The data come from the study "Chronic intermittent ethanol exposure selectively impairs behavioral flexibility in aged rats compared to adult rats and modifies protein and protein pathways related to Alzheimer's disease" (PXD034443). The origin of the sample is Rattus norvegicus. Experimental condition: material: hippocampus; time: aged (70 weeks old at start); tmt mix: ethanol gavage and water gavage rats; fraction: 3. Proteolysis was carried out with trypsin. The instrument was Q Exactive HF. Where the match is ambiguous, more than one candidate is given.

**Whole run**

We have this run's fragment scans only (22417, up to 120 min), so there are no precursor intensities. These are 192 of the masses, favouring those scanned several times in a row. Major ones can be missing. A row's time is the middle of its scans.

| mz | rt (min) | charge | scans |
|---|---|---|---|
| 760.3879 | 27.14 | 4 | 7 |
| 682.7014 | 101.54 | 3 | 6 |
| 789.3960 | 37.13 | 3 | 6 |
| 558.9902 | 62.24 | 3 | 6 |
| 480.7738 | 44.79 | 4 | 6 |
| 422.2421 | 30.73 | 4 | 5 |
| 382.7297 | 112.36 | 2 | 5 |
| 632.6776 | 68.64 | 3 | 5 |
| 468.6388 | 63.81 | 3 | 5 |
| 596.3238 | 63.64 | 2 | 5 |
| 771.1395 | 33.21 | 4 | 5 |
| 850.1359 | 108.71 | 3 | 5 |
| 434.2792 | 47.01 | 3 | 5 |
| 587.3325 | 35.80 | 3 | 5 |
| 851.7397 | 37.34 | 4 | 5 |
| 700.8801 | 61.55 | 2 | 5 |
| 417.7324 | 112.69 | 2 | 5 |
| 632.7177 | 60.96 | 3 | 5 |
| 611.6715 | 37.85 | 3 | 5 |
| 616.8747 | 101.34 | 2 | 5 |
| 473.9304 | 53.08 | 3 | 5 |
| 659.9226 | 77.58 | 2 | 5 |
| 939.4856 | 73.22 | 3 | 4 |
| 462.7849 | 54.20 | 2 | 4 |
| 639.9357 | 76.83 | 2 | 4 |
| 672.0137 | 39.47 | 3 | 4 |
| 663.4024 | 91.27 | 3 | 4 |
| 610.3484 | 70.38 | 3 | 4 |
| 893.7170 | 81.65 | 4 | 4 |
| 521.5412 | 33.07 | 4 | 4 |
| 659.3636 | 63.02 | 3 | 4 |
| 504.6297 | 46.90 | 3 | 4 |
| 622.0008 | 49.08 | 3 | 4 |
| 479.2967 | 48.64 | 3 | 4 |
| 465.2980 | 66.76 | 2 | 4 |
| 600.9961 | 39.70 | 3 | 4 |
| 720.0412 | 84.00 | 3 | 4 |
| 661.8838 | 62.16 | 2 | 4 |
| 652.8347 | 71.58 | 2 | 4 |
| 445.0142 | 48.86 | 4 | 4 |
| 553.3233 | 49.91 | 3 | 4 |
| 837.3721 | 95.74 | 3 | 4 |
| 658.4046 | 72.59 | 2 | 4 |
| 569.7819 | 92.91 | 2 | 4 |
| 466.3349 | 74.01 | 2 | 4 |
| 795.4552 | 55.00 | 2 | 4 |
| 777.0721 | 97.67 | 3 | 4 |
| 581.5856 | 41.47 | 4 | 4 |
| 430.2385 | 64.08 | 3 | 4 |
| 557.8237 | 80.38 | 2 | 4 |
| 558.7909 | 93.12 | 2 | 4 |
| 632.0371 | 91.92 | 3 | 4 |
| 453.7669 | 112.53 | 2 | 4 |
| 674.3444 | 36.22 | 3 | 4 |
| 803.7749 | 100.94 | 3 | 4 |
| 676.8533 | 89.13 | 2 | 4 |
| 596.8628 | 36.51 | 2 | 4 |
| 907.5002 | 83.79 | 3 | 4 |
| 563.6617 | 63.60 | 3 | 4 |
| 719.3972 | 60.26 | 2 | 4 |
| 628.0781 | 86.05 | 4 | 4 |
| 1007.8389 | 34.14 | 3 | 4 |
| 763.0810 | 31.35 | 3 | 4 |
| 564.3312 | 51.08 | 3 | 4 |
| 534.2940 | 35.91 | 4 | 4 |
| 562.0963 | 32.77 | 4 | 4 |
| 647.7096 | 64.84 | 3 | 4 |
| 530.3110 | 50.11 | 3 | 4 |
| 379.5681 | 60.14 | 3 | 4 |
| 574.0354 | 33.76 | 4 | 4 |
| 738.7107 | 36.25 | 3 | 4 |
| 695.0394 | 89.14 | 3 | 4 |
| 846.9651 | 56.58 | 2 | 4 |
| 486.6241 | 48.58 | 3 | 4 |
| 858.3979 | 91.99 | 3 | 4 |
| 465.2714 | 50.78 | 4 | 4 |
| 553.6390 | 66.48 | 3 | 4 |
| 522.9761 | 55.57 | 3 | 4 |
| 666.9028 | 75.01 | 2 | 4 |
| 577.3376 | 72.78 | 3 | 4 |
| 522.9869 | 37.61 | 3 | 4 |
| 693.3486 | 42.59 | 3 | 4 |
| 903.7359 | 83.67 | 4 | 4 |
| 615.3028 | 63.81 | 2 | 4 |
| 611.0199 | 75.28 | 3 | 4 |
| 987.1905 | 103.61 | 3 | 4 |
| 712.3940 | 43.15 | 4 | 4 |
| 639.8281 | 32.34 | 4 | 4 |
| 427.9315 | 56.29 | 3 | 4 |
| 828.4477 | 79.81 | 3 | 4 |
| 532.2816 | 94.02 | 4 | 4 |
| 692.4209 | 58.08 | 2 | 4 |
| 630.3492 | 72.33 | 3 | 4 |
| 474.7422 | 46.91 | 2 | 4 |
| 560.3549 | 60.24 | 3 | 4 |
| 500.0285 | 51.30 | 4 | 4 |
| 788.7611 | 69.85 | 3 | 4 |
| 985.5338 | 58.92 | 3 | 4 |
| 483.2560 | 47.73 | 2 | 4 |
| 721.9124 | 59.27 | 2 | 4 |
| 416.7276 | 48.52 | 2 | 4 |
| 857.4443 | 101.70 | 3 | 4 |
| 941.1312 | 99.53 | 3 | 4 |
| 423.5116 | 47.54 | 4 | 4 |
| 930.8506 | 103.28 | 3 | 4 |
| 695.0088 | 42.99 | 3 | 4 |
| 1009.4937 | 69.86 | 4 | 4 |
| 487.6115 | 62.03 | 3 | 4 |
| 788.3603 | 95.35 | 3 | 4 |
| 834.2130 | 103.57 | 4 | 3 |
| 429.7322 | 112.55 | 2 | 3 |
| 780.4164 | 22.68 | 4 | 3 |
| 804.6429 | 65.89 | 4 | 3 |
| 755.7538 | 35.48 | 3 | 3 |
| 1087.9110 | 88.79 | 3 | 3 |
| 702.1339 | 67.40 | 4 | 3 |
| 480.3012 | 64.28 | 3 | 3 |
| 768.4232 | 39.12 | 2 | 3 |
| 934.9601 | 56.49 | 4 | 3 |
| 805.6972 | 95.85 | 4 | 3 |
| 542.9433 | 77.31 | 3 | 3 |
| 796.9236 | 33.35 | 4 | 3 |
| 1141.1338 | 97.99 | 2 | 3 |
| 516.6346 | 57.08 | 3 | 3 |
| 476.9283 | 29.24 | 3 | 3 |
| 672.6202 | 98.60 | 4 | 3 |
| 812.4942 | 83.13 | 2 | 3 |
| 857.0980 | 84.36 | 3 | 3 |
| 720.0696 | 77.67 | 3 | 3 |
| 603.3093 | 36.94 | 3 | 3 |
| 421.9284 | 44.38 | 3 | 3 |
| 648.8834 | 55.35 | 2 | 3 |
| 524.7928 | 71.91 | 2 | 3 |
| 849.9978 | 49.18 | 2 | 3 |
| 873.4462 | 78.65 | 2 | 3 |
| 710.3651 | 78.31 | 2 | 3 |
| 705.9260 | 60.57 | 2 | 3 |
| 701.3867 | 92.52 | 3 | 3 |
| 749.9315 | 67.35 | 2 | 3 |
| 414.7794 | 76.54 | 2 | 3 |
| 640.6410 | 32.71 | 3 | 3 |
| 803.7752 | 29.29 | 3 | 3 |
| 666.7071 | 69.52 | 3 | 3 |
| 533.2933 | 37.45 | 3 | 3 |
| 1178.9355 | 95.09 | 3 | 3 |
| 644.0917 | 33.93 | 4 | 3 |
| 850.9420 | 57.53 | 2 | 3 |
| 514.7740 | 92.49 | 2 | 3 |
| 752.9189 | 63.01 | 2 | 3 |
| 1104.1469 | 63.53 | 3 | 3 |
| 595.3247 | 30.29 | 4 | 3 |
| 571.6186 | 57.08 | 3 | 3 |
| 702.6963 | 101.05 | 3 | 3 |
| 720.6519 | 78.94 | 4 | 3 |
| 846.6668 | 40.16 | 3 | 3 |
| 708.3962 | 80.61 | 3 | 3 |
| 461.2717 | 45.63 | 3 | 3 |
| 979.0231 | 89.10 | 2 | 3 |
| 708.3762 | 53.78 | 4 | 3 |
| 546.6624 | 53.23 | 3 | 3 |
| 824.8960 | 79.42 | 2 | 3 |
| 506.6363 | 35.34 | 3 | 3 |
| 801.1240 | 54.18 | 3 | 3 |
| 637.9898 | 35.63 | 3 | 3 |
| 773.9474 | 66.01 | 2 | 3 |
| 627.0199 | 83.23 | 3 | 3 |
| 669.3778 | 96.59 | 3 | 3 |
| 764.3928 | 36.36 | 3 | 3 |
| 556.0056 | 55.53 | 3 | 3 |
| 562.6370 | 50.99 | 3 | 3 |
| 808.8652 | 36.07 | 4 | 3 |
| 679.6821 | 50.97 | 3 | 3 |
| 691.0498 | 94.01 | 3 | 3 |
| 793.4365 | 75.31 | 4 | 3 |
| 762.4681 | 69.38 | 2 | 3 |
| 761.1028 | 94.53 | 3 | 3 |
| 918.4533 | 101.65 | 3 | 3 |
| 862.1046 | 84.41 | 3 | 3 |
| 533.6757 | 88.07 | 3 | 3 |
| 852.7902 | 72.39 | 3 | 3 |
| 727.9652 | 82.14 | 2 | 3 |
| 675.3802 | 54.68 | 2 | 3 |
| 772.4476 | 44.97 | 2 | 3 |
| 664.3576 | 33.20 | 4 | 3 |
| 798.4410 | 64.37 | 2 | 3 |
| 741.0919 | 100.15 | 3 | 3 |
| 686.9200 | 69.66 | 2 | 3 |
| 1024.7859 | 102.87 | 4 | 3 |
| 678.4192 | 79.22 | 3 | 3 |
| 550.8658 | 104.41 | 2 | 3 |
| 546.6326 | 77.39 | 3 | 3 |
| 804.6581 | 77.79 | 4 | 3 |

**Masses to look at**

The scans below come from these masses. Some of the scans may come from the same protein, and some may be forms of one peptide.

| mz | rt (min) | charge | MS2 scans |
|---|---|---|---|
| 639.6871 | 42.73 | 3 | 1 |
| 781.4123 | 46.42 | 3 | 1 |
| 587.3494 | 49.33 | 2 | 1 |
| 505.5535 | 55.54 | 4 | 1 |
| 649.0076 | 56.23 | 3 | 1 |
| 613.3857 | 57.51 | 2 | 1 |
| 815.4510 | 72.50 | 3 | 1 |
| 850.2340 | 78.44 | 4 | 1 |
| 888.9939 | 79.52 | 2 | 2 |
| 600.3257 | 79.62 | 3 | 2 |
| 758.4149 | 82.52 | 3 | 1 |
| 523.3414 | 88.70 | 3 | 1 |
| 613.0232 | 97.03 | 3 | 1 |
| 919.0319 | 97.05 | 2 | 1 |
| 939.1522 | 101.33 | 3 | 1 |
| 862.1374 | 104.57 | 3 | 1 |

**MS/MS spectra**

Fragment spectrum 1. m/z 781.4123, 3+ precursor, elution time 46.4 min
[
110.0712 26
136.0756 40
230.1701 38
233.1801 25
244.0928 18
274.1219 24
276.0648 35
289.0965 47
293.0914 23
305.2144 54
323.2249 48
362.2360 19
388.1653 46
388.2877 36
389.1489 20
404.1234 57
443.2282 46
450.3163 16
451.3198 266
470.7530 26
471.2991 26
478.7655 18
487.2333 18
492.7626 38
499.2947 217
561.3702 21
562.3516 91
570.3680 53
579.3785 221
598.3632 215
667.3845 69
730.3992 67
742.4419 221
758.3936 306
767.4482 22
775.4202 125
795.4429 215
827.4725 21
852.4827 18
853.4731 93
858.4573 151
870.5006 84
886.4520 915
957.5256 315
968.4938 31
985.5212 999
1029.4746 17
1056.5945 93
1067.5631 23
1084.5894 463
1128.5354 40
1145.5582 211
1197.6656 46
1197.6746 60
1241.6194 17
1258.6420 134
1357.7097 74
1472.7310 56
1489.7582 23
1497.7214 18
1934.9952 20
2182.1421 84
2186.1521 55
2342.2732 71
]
Labelled peaks:
  451.3198 y(1)
  579.3785 y(2)
  742.4419 y(3)
  870.5006 y(4)
  1145.5582 y(6)
  1258.6420 y(7)
  362.2360 b(1)
  499.2947 b(2)
  598.3632 b(3)
  758.3936 b(4)
  886.4520 b(5)
  985.5212 b(6)
  1084.5894 b(7)
  1197.6746 b(8)
  1357.7097 b(9)
  1472.7310 b(10)
  561.3702 y(2)-H2O
  562.3516 y(2)-NH3
  853.4731 y(4)-NH3
  1128.5354 y(6)-NH3
  1241.6194 y(7)-NH3
  968.4938 b(6)-NH3
  1067.5631 b(7)-NH3
  471.2991 a(2)
  570.3680 a(3)
  730.3992 a(4)
  858.4573 a(5)
  957.5256 a(6)
  1056.5945 a(7)
  244.0928 internal-DQ
  274.1219 internal-IC(cam)
  276.0648 internal-C(cam)D
  289.0965 internal-C(cam)Q
  388.1653 internal-VC(cam)Q
  389.1489 internal-IC(cam)D
  404.1234 internal-C(cam)DQ
  487.2333 internal-VC(cam)QV
  110.0712 imm(H)
  136.0756 imm(Y)
  305.2144 intact tag
Best hit: (tmtpro)-GHVC(cam)QVVIC(cam)DQYQK(tmtpro) - very high, 99%

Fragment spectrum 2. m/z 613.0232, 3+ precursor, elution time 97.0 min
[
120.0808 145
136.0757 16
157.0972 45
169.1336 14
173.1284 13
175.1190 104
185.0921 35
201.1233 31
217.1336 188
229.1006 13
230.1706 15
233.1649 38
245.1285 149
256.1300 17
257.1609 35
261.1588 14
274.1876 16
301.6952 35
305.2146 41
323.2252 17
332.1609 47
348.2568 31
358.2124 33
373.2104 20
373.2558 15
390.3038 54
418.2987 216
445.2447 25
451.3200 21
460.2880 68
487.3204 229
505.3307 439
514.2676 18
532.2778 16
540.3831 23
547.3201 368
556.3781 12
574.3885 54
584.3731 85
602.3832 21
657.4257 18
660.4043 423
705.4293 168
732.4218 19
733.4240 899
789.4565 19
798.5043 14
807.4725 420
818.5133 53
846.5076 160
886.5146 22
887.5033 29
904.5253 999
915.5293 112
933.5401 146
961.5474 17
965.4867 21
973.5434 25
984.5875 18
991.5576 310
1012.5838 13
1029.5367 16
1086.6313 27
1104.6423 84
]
Labelled peaks:
  175.1190 y(1)
  274.1876 y(2)
  373.2558 y(3)
  460.2880 y(4)
  547.3201 y(5)
  660.4043 y(6)
  807.4725 y(7)
  904.5253 y(8)
  991.5576 y(9)
  1104.6423 y(10)
  418.2987 b(1)
  505.3307 b(2)
  602.3832 b(3)
  733.4240 b(4)
  846.5076 b(5)
  933.5401 b(6)
  257.1609 y(2)-NH3
  789.4565 y(7)-H2O
  886.5146 y(8)-H2O
  887.5033 y(8)-NH3
  973.5434 y(9)-H2O
  1086.6313 y(10)-H2O
  487.3204 b(2)-H2O
  584.3731 b(3)-H2O
  915.5293 b(6)-H2O
  1012.5838 b(7)-H2O
  390.3038 a(1)
  574.3885 a(3)
  705.4293 a(4)
  818.5133 a(5)
  157.0972 internal-SP-CO
  173.1284 internal-LS-CO
  185.0921 internal-SP
  201.1233 internal-LS
  217.1336 internal-PF-CO
  229.1006 internal-PM
  233.1649 internal-FI-CO
  245.1285 internal-PF
  261.1588 internal-FI
  332.1609 internal-SPF
  358.2124 internal-PFI
  373.2104 internal-SSVV
  445.2447 internal-LSPF
  532.2778 internal-PFISS
  120.0808 imm(F)
  305.2146 intact tag
Best hit: (tmtpro)-ISPMLSPFISSVVR - very high, 99%

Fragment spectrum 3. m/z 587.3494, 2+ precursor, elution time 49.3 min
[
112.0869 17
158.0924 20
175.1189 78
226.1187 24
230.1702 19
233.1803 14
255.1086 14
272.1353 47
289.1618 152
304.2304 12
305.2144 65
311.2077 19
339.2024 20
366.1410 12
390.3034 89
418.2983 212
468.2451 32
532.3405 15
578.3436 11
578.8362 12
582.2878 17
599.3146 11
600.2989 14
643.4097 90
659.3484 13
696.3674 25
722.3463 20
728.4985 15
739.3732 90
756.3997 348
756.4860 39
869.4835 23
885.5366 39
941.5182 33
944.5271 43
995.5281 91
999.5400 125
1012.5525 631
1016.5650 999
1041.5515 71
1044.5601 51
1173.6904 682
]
Labelled peaks:
  175.1189 y(1)
  289.1618 y(2)
  659.3484 y(6)
  756.3997 y(7)
  418.2983 b(1)
  643.4097 b(4)
  885.5366 b(6)
  158.0924 y(1)-NH3
  272.1353 y(2)-NH3
  739.3732 y(7)-NH3
  390.3034 a(1)
  578.3436 parent-H2O++
  578.8362 parent-NH3++
  1173.6904 parent
  226.1187 internal-PAG
  339.2024 internal-PAGL
  468.2451 internal-PAGLE
  582.2878 internal-PAGLEN
  112.0869 imm(R-NH3)
  305.2144 intact tag
Best hit: (tmtpro)-IPAGLENR - high, 95%

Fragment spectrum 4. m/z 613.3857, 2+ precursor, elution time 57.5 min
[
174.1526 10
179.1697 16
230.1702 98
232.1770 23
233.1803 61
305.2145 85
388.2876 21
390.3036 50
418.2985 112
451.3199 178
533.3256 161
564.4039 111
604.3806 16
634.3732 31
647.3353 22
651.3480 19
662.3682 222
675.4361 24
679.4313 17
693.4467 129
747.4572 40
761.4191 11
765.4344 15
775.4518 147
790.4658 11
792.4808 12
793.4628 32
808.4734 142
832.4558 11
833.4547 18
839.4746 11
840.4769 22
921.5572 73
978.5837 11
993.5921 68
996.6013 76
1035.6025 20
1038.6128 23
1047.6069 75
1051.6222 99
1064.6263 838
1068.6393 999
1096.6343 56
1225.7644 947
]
Labelled peaks: -
Best hit: not identified

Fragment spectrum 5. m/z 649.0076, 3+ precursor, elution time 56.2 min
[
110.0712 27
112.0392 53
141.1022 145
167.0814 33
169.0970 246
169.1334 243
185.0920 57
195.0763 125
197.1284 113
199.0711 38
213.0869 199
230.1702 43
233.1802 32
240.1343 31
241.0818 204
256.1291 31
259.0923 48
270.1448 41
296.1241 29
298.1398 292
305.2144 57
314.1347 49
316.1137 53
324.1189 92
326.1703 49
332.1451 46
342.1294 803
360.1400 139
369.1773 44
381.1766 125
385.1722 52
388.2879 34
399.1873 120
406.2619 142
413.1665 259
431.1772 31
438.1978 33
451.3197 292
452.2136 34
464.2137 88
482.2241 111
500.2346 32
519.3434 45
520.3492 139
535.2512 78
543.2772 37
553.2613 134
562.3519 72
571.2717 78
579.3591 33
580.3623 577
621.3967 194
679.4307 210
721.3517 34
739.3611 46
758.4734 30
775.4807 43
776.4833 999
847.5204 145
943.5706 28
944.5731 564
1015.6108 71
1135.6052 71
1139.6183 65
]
Labelled peaks:
  451.3197 y(1)
  580.3623 y(2)
  679.4307 y(3)
  776.4833 y(4)
  847.5204 y(5)
  944.5731 y(6)
  1015.6108 y(7)
  259.0923 b(2)
  360.1400 b(3)
  431.1772 b(4)
  562.3519 y(2)-H2O
  758.4734 y(4)-H2O
  241.0818 b(2)-H2O
  342.1294 b(3)-H2O
  413.1665 b(4)-H2O
  332.1451 a(3)
  141.1022 internal-AP-CO
  169.0970 internal-AP
  169.1334 internal-PV-CO
  197.1284 internal-PV
  240.1343 internal-APA
  270.1448 internal-TAP
  298.1398 internal-PAE
  326.1703 internal-PVE
  369.1773 internal-APAE
  399.1873 internal-ETAP
  500.2346 internal-PAETT
  571.2717 internal-PAETTA
  305.2144 intact tag
Best hit: (ac)-SETAPAETTAPAPVEK(tmtpro) - very high, 99%

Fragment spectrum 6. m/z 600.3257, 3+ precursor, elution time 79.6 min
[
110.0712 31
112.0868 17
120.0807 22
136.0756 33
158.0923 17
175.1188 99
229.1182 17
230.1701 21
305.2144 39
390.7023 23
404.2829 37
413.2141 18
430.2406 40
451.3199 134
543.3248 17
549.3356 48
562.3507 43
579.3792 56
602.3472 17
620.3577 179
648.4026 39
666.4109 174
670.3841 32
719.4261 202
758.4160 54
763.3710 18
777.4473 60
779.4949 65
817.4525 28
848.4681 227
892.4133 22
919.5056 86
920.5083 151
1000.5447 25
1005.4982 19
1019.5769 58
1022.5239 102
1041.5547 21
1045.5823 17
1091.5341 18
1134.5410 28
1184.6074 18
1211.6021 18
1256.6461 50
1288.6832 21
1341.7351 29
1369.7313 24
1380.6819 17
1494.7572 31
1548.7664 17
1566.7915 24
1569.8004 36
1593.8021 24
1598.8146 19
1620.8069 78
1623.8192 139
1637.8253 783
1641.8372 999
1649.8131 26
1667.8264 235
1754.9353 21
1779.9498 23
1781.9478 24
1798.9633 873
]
Labelled peaks:
  175.1188 y(1)
  430.2406 y(4)
  543.3248 y(5)
  758.4160 y(7)
  1022.5239 y(9)
  549.3356 b(2)
  648.4026 b(3)
  777.4473 b(4)
  1041.5547 b(6)
  1256.6461 b(8)
  1369.7313 b(9)
  158.0923 y(1)-NH3
  413.2141 y(4)-NH3
  892.4133 y(8)-NH3
  1005.4982 y(9)-NH3
  1134.5410 y(10)-NH3
  1380.6819 y(12)-NH3
  1341.7351 a(9)
  1798.9633 parent
  112.0868 imm(R-NH3)
  120.0807 imm(F)
  305.2144 intact tag
Best hit: (tmtpro)-PFVELETNLPASR + a sodium ion in place of a proton (+21.982 Da) (site open) - low, 40%; or something else - low, 60%

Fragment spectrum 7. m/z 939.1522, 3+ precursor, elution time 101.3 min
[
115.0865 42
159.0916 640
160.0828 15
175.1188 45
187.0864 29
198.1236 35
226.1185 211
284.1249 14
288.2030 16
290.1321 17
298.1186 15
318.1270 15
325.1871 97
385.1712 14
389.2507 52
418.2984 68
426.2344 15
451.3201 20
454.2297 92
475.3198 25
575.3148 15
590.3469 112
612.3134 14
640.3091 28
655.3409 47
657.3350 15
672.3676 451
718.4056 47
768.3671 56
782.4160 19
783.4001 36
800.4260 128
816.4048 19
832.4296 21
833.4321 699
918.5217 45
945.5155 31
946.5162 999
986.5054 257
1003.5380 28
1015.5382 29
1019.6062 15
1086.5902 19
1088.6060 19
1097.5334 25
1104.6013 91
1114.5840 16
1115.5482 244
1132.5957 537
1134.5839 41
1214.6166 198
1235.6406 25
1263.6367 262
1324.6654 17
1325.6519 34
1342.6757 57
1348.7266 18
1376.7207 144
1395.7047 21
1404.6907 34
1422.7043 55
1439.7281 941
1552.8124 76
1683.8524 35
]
Labelled peaks:
  175.1188 y(1)
  288.2030 y(2)
  389.2507 y(3)
  575.3148 y(5)
  672.3676 y(6)
  800.4260 y(7)
  986.5054 y(8)
  1115.5482 y(9)
  1214.6166 y(10)
  1342.6757 y(11)
  1439.7281 y(12)
  1552.8124 y(13)
  1683.8524 y(14)
  418.2984 b(1)
  475.3198 b(2)
  590.3469 b(3)
  718.4056 b(4)
  833.4321 b(5)
  946.5162 b(6)
  1132.5957 b(7)
  1263.6367 b(8)
  1376.7207 b(9)
  655.3409 y(6)-NH3
  782.4160 y(7)-H2O
  783.4001 y(7)-NH3
  1097.5334 y(9)-H2O
  1324.6654 y(11)-H2O
  1325.6519 y(11)-NH3
  1422.7043 y(12)-NH3
  816.4048 b(5)-NH3
  1114.5840 b(7)-H2O
  918.5217 a(6)
  1104.6013 a(7)
  1235.6406 a(8)
  1348.7266 a(9)
  198.1236 internal-PQ-CO
  226.1185 internal-PQ
  284.1249 internal-PGE
  290.1321 internal-WM-CO
  318.1270 internal-WM
  325.1871 internal-PQV
  385.1712 internal-PGET
  454.2297 internal-PQVE
  640.3091 internal-PQVEW
  768.3671 internal-PQVEWQ
  159.0916 imm(W)
Best hit: (tmtpro)-LGDQDLWMLPQVEWQPGETLR - very high, 99%

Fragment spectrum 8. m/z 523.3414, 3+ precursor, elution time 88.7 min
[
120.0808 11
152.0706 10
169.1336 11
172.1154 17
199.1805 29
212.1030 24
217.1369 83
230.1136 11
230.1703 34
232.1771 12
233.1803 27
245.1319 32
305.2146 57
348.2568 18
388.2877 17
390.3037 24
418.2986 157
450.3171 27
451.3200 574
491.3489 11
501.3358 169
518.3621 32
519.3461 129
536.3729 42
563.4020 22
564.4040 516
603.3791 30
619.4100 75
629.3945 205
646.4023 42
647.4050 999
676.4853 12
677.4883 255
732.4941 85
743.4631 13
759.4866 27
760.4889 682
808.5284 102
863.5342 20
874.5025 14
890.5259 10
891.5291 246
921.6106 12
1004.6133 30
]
Labelled peaks:
  451.3200 y(1)
  564.4040 y(2)
  677.4883 y(3)
  808.5284 y(4)
  921.6106 y(5)
  418.2986 b(1)
  519.3461 b(2)
  647.4050 b(3)
  760.4889 b(4)
  891.5291 b(5)
  1004.6133 b(6)
  501.3358 b(2)-H2O
  629.3945 b(3)-H2O
  743.4631 b(4)-NH3
  874.5025 b(5)-NH3
  390.3037 a(1)
  491.3489 a(2)
  619.4100 a(3)
  732.4941 a(4)
  863.5342 a(5)
  212.1030 internal-TQ-H2O
  217.1369 internal-IM-CO
  230.1136 internal-TQ
  245.1319 internal-IM
  305.2146 intact tag
Best hit: (tmtpro)-LTQIMLLK(tmtpro) - very high, 99%

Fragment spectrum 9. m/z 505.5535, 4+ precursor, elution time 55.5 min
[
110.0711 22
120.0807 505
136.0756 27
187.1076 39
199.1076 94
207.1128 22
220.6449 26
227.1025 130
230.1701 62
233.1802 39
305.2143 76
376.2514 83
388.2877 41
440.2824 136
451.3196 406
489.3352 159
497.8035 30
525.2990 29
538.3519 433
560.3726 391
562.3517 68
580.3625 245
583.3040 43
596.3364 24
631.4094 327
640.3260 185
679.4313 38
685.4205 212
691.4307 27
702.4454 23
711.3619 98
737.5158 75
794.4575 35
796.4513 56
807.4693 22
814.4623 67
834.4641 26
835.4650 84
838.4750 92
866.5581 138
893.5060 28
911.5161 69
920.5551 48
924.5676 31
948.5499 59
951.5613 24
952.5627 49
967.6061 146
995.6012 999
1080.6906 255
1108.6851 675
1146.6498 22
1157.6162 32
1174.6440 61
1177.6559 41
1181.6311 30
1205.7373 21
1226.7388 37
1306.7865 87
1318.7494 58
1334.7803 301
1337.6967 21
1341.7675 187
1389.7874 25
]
Labelled peaks:
  451.3196 y(1)
  538.3519 y(2)
  685.4205 y(3)
  814.4623 y(4)
  911.5161 y(5)
  737.5158 b(1)
  866.5581 b(2)
  995.6012 b(3)
  1108.6851 b(4)
  1205.7373 b(5)
  1334.7803 b(6)
  796.4513 y(4)-H2O
  893.5060 y(5)-H2O
  967.6061 a(3)
  1080.6906 a(4)
  1306.7865 a(6)
  199.1076 internal-PE-CO
  227.1025 internal-PE
  120.0807 imm(F)
  305.2143 intact tag
Best hit: (tmtpro)-K(tmtpro)EEIPEFSK(tmtpro) - very high, 99%

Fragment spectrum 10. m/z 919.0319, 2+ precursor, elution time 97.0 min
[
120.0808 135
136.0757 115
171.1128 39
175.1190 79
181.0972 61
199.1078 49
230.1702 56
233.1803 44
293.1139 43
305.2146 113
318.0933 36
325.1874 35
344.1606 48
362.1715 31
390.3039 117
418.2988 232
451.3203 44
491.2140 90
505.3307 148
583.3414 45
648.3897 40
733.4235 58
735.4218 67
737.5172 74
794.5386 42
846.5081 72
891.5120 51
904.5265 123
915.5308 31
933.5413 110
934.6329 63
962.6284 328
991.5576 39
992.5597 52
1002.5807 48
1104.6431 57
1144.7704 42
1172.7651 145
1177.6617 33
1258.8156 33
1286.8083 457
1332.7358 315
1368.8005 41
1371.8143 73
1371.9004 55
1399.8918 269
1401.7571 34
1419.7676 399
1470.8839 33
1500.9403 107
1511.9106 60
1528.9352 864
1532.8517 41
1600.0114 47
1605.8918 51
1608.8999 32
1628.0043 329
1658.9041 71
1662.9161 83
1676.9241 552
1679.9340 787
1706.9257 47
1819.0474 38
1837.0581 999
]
The same neutral mass as scan 2, at another charge and at about the same time. The peaks in common include that scan's b(2), b(4), b(5), b(6), y(1), y(8), y(9) and y(10).
Labelled peaks:
  175.1190 y(1)
  904.5265 y(8)
  991.5576 y(9)
  1104.6431 y(10)
  1332.7358 y(12)
  1419.7676 y(13)
  418.2988 b(1)
  505.3307 b(2)
  733.4235 b(4)
  846.5081 b(5)
  933.5413 b(6)
  1177.6617 b(8)
  1401.7571 y(13)-H2O
  915.5308 b(6)-H2O
  390.3039 a(1)
  1837.0581 parent
  120.0808 imm(F)
  305.2146 intact tag
Best hit: (tmtpro)-ISPMLSPFISSVVR - very high, 99%

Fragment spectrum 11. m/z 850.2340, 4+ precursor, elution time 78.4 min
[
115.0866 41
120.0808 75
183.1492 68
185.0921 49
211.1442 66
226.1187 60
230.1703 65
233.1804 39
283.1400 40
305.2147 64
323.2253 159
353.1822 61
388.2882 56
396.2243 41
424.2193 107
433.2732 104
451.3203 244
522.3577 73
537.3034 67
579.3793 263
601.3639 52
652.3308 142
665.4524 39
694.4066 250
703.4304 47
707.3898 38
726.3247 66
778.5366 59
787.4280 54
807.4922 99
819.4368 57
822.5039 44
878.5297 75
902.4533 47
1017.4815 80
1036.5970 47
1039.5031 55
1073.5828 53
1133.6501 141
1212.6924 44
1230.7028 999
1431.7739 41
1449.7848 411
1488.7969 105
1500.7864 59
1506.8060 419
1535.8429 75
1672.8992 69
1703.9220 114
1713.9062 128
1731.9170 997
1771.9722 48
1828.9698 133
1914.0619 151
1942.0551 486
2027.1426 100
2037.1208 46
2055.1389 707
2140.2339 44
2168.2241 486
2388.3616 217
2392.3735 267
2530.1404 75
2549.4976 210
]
Labelled peaks:
  451.3203 y(1)
  522.3577 y(2)
  579.3793 y(3)
  694.4066 y(4)
  807.4922 y(5)
  878.5297 y(6)
  1036.5970 y(8)
  1133.6501 y(9)
  1230.7028 y(10)
  433.2732 b(2)
  601.3639 b(4)
  787.4280 b(6)
  902.4533 b(7)
  1017.4815 b(8)
  1449.7848 b(9)
  1506.8060 b(10)
  1731.9170 b(12)
  1828.9698 b(13)
  1942.0551 b(14)
  2055.1389 b(15)
  2168.2241 b(16)
  1212.6924 y(10)-H2O
  1431.7739 b(9)-H2O
  1488.7969 b(10)-H2O
  1713.9062 b(12)-H2O
  2037.1208 b(15)-H2O
  1703.9220 a(12)
  1914.0619 a(14)
  2027.1426 a(15)
  2140.2339 a(16)
  183.1492 internal-PL-CO
  185.0921 internal-PS
  211.1442 internal-PL
  226.1187 internal-PQ
  283.1400 internal-GPQ
  353.1822 internal-PPSA
  424.2193 internal-PPSAA
  537.3034 internal-PPSAAL
  305.2147 intact tag
Best hit: (tmtpro)-GAPAADDDK(tmtpro)GPQPLLLPPSAALDGAK(tmtpro) - very high, 99%

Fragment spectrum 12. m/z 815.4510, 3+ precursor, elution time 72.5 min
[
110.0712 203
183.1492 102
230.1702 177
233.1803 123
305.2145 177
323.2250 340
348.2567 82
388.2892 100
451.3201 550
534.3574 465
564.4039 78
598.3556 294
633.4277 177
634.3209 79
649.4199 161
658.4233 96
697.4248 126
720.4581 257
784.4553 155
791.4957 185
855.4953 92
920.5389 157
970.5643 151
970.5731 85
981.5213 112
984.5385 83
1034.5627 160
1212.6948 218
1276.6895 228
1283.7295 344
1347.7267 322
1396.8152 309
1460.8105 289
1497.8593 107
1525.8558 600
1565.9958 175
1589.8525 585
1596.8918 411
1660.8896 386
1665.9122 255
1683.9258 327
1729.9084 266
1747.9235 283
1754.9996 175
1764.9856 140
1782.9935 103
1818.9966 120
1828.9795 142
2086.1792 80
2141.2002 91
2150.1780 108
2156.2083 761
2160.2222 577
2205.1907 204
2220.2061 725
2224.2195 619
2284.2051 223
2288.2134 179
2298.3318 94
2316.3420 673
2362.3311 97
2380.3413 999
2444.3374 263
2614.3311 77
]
Labelled peaks:
  451.3201 y(1)
  598.3556 y(2)
  697.4248 y(3)
  784.4553 y(4)
  855.4953 y(5)
  984.5385 y(6)
  1034.5627 b(6)
  1276.6895 b(8)
  1347.7267 b(9)
  1460.8105 b(10)
  1589.8525 b(11)
  1660.8896 b(12)
  1747.9235 b(13)
  534.3574 y(2)-CH4SO
  633.4277 y(3)-CH4SO
  720.4581 y(4)-CH4SO
  791.4957 y(5)-CH4SO
  920.5389 y(6)-CH4SO
  658.4233 b(3)-NH3
  970.5643 b(6)-CH4SO
  1212.6948 b(8)-CH4SO
  1283.7295 b(9)-CH4SO
  1396.8152 b(10)-CH4SO
  1525.8558 b(11)-CH4SO
  1596.8918 b(12)-CH4SO
  1683.9258 b(13)-CH4SO
  1729.9084 b(13)-H2O
  1782.9935 b(14)-CH4SO
  1828.9795 b(14)-H2O
  2444.3374 parent
  305.2145 intact tag
Best hit: (tmtpro)-TIRPM(ox)DIEAIEASVM(ox)K(tmtpro) - very high, 99%

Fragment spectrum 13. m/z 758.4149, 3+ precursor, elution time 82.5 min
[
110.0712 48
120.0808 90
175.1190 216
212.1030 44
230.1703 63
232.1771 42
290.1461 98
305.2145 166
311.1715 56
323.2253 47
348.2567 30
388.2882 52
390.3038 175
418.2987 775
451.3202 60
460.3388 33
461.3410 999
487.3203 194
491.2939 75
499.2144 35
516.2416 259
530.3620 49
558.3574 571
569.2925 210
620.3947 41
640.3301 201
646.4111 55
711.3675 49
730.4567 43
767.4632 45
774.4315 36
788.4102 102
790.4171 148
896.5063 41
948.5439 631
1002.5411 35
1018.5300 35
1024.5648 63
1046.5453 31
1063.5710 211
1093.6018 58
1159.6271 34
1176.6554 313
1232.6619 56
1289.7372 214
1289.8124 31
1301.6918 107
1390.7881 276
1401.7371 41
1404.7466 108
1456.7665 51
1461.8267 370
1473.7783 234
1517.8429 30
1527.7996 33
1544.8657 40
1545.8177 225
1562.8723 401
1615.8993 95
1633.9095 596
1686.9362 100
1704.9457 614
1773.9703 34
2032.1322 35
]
Labelled peaks:
  175.1190 y(1)
  290.1461 y(2)
  516.2416 y(4)
  948.5439 y(5)
  1063.5710 y(6)
  1176.6554 y(7)
  1289.7372 y(8)
  1390.7881 y(9)
  1461.8267 y(10)
  1562.8723 y(11)
  1633.9095 y(12)
  1704.9457 y(13)
  418.2987 b(1)
  569.2925 b(2)
  640.3301 b(3)
  711.3675 b(4)
  499.2144 y(4)-NH3
  1046.5453 y(6)-NH3
  1159.6271 y(7)-NH3
  1544.8657 y(11)-H2O
  1615.8993 y(12)-H2O
  1686.9362 y(13)-H2O
  390.3038 a(1)
  530.3620 internal-K(tmtpro)P
  774.4315 internal-DK(tmtpro)PE
  305.2145 intact tag
Best hit: (tmtpro)-LC(triox)AATATILDK(tmtpro)PEDR - high, 90%

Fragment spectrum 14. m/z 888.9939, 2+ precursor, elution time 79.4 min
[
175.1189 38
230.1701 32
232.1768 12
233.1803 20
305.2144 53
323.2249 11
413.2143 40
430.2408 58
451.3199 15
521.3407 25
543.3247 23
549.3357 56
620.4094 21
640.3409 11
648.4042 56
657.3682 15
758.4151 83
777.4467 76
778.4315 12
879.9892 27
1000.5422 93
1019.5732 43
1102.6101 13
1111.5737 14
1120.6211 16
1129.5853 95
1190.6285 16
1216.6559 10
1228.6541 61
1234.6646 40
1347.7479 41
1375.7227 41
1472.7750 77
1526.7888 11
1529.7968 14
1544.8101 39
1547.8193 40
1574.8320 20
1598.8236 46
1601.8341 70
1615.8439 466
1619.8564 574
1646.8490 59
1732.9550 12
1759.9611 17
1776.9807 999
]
Labelled peaks:
  175.1189 y(1)
  430.2408 y(4)
  543.3247 y(5)
  657.3682 y(6)
  758.4151 y(7)
  1000.5422 y(9)
  1129.5853 y(10)
  1228.6541 y(11)
  1375.7227 y(12)
  549.3357 b(2)
  648.4042 b(3)
  777.4467 b(4)
  1019.5732 b(6)
  1120.6211 b(7)
  1234.6646 b(8)
  1347.7479 b(9)
  413.2143 y(4)-NH3
  640.3409 y(6)-NH3
  1111.5737 y(10)-H2O
  1102.6101 b(7)-H2O
  1216.6559 b(8)-H2O
  521.3407 a(2)
  620.4094 a(3)
  879.9892 parent-H2O++
  1776.9807 parent
  305.2144 intact tag
Best hit: (tmtpro)-PFVELETNLPASR - very high, 99%

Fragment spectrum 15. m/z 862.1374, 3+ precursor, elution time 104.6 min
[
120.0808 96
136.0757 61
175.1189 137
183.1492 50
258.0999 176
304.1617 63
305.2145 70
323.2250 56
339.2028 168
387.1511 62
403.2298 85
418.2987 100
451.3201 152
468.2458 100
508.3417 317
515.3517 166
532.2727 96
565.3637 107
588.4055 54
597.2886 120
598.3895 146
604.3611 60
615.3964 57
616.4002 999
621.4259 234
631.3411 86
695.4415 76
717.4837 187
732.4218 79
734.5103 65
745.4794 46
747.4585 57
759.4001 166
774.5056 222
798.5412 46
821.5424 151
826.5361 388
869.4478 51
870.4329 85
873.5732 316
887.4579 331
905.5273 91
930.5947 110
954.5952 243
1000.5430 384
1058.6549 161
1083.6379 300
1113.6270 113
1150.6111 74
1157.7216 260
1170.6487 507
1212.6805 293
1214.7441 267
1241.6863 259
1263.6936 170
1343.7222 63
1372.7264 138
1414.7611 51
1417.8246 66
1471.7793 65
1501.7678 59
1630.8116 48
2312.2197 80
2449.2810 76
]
Labelled peaks:
  175.1189 y(1)
  304.1617 y(2)
  403.2298 y(3)
  532.2727 y(4)
  631.3411 y(5)
  759.4001 y(6)
  887.4579 y(7)
  1000.5430 y(8)
  1113.6270 y(9)
  1170.6487 y(10)
  1241.6863 y(11)
  1372.7264 y(12)
  1501.7678 y(13)
  1630.8116 y(14)
  515.3517 b(2)
  616.4002 b(3)
  826.5361 b(5)
  954.5952 b(6)
  1083.6379 b(7)
  1212.6805 b(8)
  1343.7222 b(9)
  1414.7611 b(10)
  1471.7793 b(11)
  869.4478 y(7)-H2O
  870.4329 y(7)-NH3
  598.3895 b(3)-H2O
  695.4415 b(4)-H2O
  588.4055 a(3)
  798.5412 a(5)
  339.2028 internal-PLQ
  387.1511 internal-QEE
  468.2458 internal-PLQE
  597.2886 internal-PLQEE
  305.2145 intact tag
Best hit: (tmtpro)-PLTPLQEEMAGLLQQVEVER - very high, 98%

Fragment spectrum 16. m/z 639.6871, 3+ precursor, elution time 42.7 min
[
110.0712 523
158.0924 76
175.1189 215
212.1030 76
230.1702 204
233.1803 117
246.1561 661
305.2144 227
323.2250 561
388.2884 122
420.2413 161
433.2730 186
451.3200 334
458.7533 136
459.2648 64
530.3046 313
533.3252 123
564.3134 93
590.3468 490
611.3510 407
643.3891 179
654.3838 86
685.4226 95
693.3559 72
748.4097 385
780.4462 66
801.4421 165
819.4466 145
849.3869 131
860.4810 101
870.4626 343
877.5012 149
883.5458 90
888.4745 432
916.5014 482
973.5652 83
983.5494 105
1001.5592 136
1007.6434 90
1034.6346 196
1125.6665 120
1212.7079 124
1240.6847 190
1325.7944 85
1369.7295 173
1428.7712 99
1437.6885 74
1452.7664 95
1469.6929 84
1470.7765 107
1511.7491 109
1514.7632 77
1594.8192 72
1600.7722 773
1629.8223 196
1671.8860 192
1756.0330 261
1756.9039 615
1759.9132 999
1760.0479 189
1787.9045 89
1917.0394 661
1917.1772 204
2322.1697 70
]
Labelled peaks:
  451.3200 y(1)
  611.3510 y(2)
  748.4097 y(3)
  819.4466 y(4)
  916.5014 y(5)
  458.7533 y(5)++
  420.2413 b(1)
  533.3252 b(2)
  590.3468 b(3)
  801.4421 b(5)
  888.4745 b(6)
  1001.5592 b(7)
  870.4626 b(6)-H2O
  983.5494 b(7)-H2O
  860.4810 a(6)
  973.5652 a(7)
  1917.0394 parent
  110.0712 imm(H)
  305.2144 intact tag
Best hit: (tmtpro)-DLGPNSIPAHC(cam)K(tmtpro) - very high, 99%

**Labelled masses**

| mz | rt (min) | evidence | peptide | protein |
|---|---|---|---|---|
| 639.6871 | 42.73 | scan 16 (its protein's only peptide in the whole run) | (tmtpro)-DLGPNSIPAHC(cam)K(tmtpro) | Pcdh19 (rests on one peptide) |
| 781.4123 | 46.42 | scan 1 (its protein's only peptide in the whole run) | (tmtpro)-GHVC(cam)QVVIC(cam)DQYQK(tmtpro) | Dipk1b (rests on one peptide) |
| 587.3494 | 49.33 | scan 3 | (tmtpro)-IPAGLENR | Ddt |
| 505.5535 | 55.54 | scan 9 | (tmtpro)-K(tmtpro)EEIPEFSK(tmtpro) | Por |
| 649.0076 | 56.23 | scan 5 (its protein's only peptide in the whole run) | (ac)-SETAPAETTAPAPVEK(tmtpro) | H1-5 (rests on one peptide) |
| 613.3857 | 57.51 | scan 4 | unknown | - |
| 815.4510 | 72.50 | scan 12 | (tmtpro)-TIRPM(ox)DIEAIEASVM(ox)K(tmtpro) | Pdhb |
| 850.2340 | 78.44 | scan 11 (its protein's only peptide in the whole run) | (tmtpro)-GAPAADDDK(tmtpro)GPQPLLLPPSAALDGAK(tmtpro) | Foxg1 (rests on one peptide) |
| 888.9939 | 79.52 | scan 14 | (tmtpro)-PFVELETNLPASR | Ddt |
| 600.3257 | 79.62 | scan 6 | (tmtpro)-PFVELETNLPASR plus a sodium ion in place of a proton (+21.982 Da), site not determined (only a guess) | Ddt, if the peptide is right |
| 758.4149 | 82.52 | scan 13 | (tmtpro)-LC(triox)AATATILDK(tmtpro)PEDR | Ddt |
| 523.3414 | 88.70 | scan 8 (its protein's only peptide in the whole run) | (tmtpro)-LTQIMLLK(tmtpro) | Efr3b (rests on one peptide) |
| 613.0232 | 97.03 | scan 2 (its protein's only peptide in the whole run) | (tmtpro)-ISPMLSPFISSVVR | Babam2 (rests on one peptide) |
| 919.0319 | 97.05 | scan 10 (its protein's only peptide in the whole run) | (tmtpro)-ISPMLSPFISSVVR | Babam2 (rests on one peptide) |
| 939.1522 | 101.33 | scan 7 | (tmtpro)-LGDQDLWMLPQVEWQPGETLR | Mrpl46 |
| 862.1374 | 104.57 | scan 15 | (tmtpro)-PLTPLQEEMAGLLQQVEVER | Mrpl46 |

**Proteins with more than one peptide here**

- Scans 3, 13 and 14: 3 peptides of D-dopachrome decarboxylase (Ddt, P80254). These scans cover residues 2-37 of its 118 residues. Scan 6 may belong here too.
- Scans 7 and 15: 2 peptides of Large ribosomal subunit protein mL46 (Mrpl46, Q5RK00). These scans cover residues 60-79 and 163-183 of its 277 residues.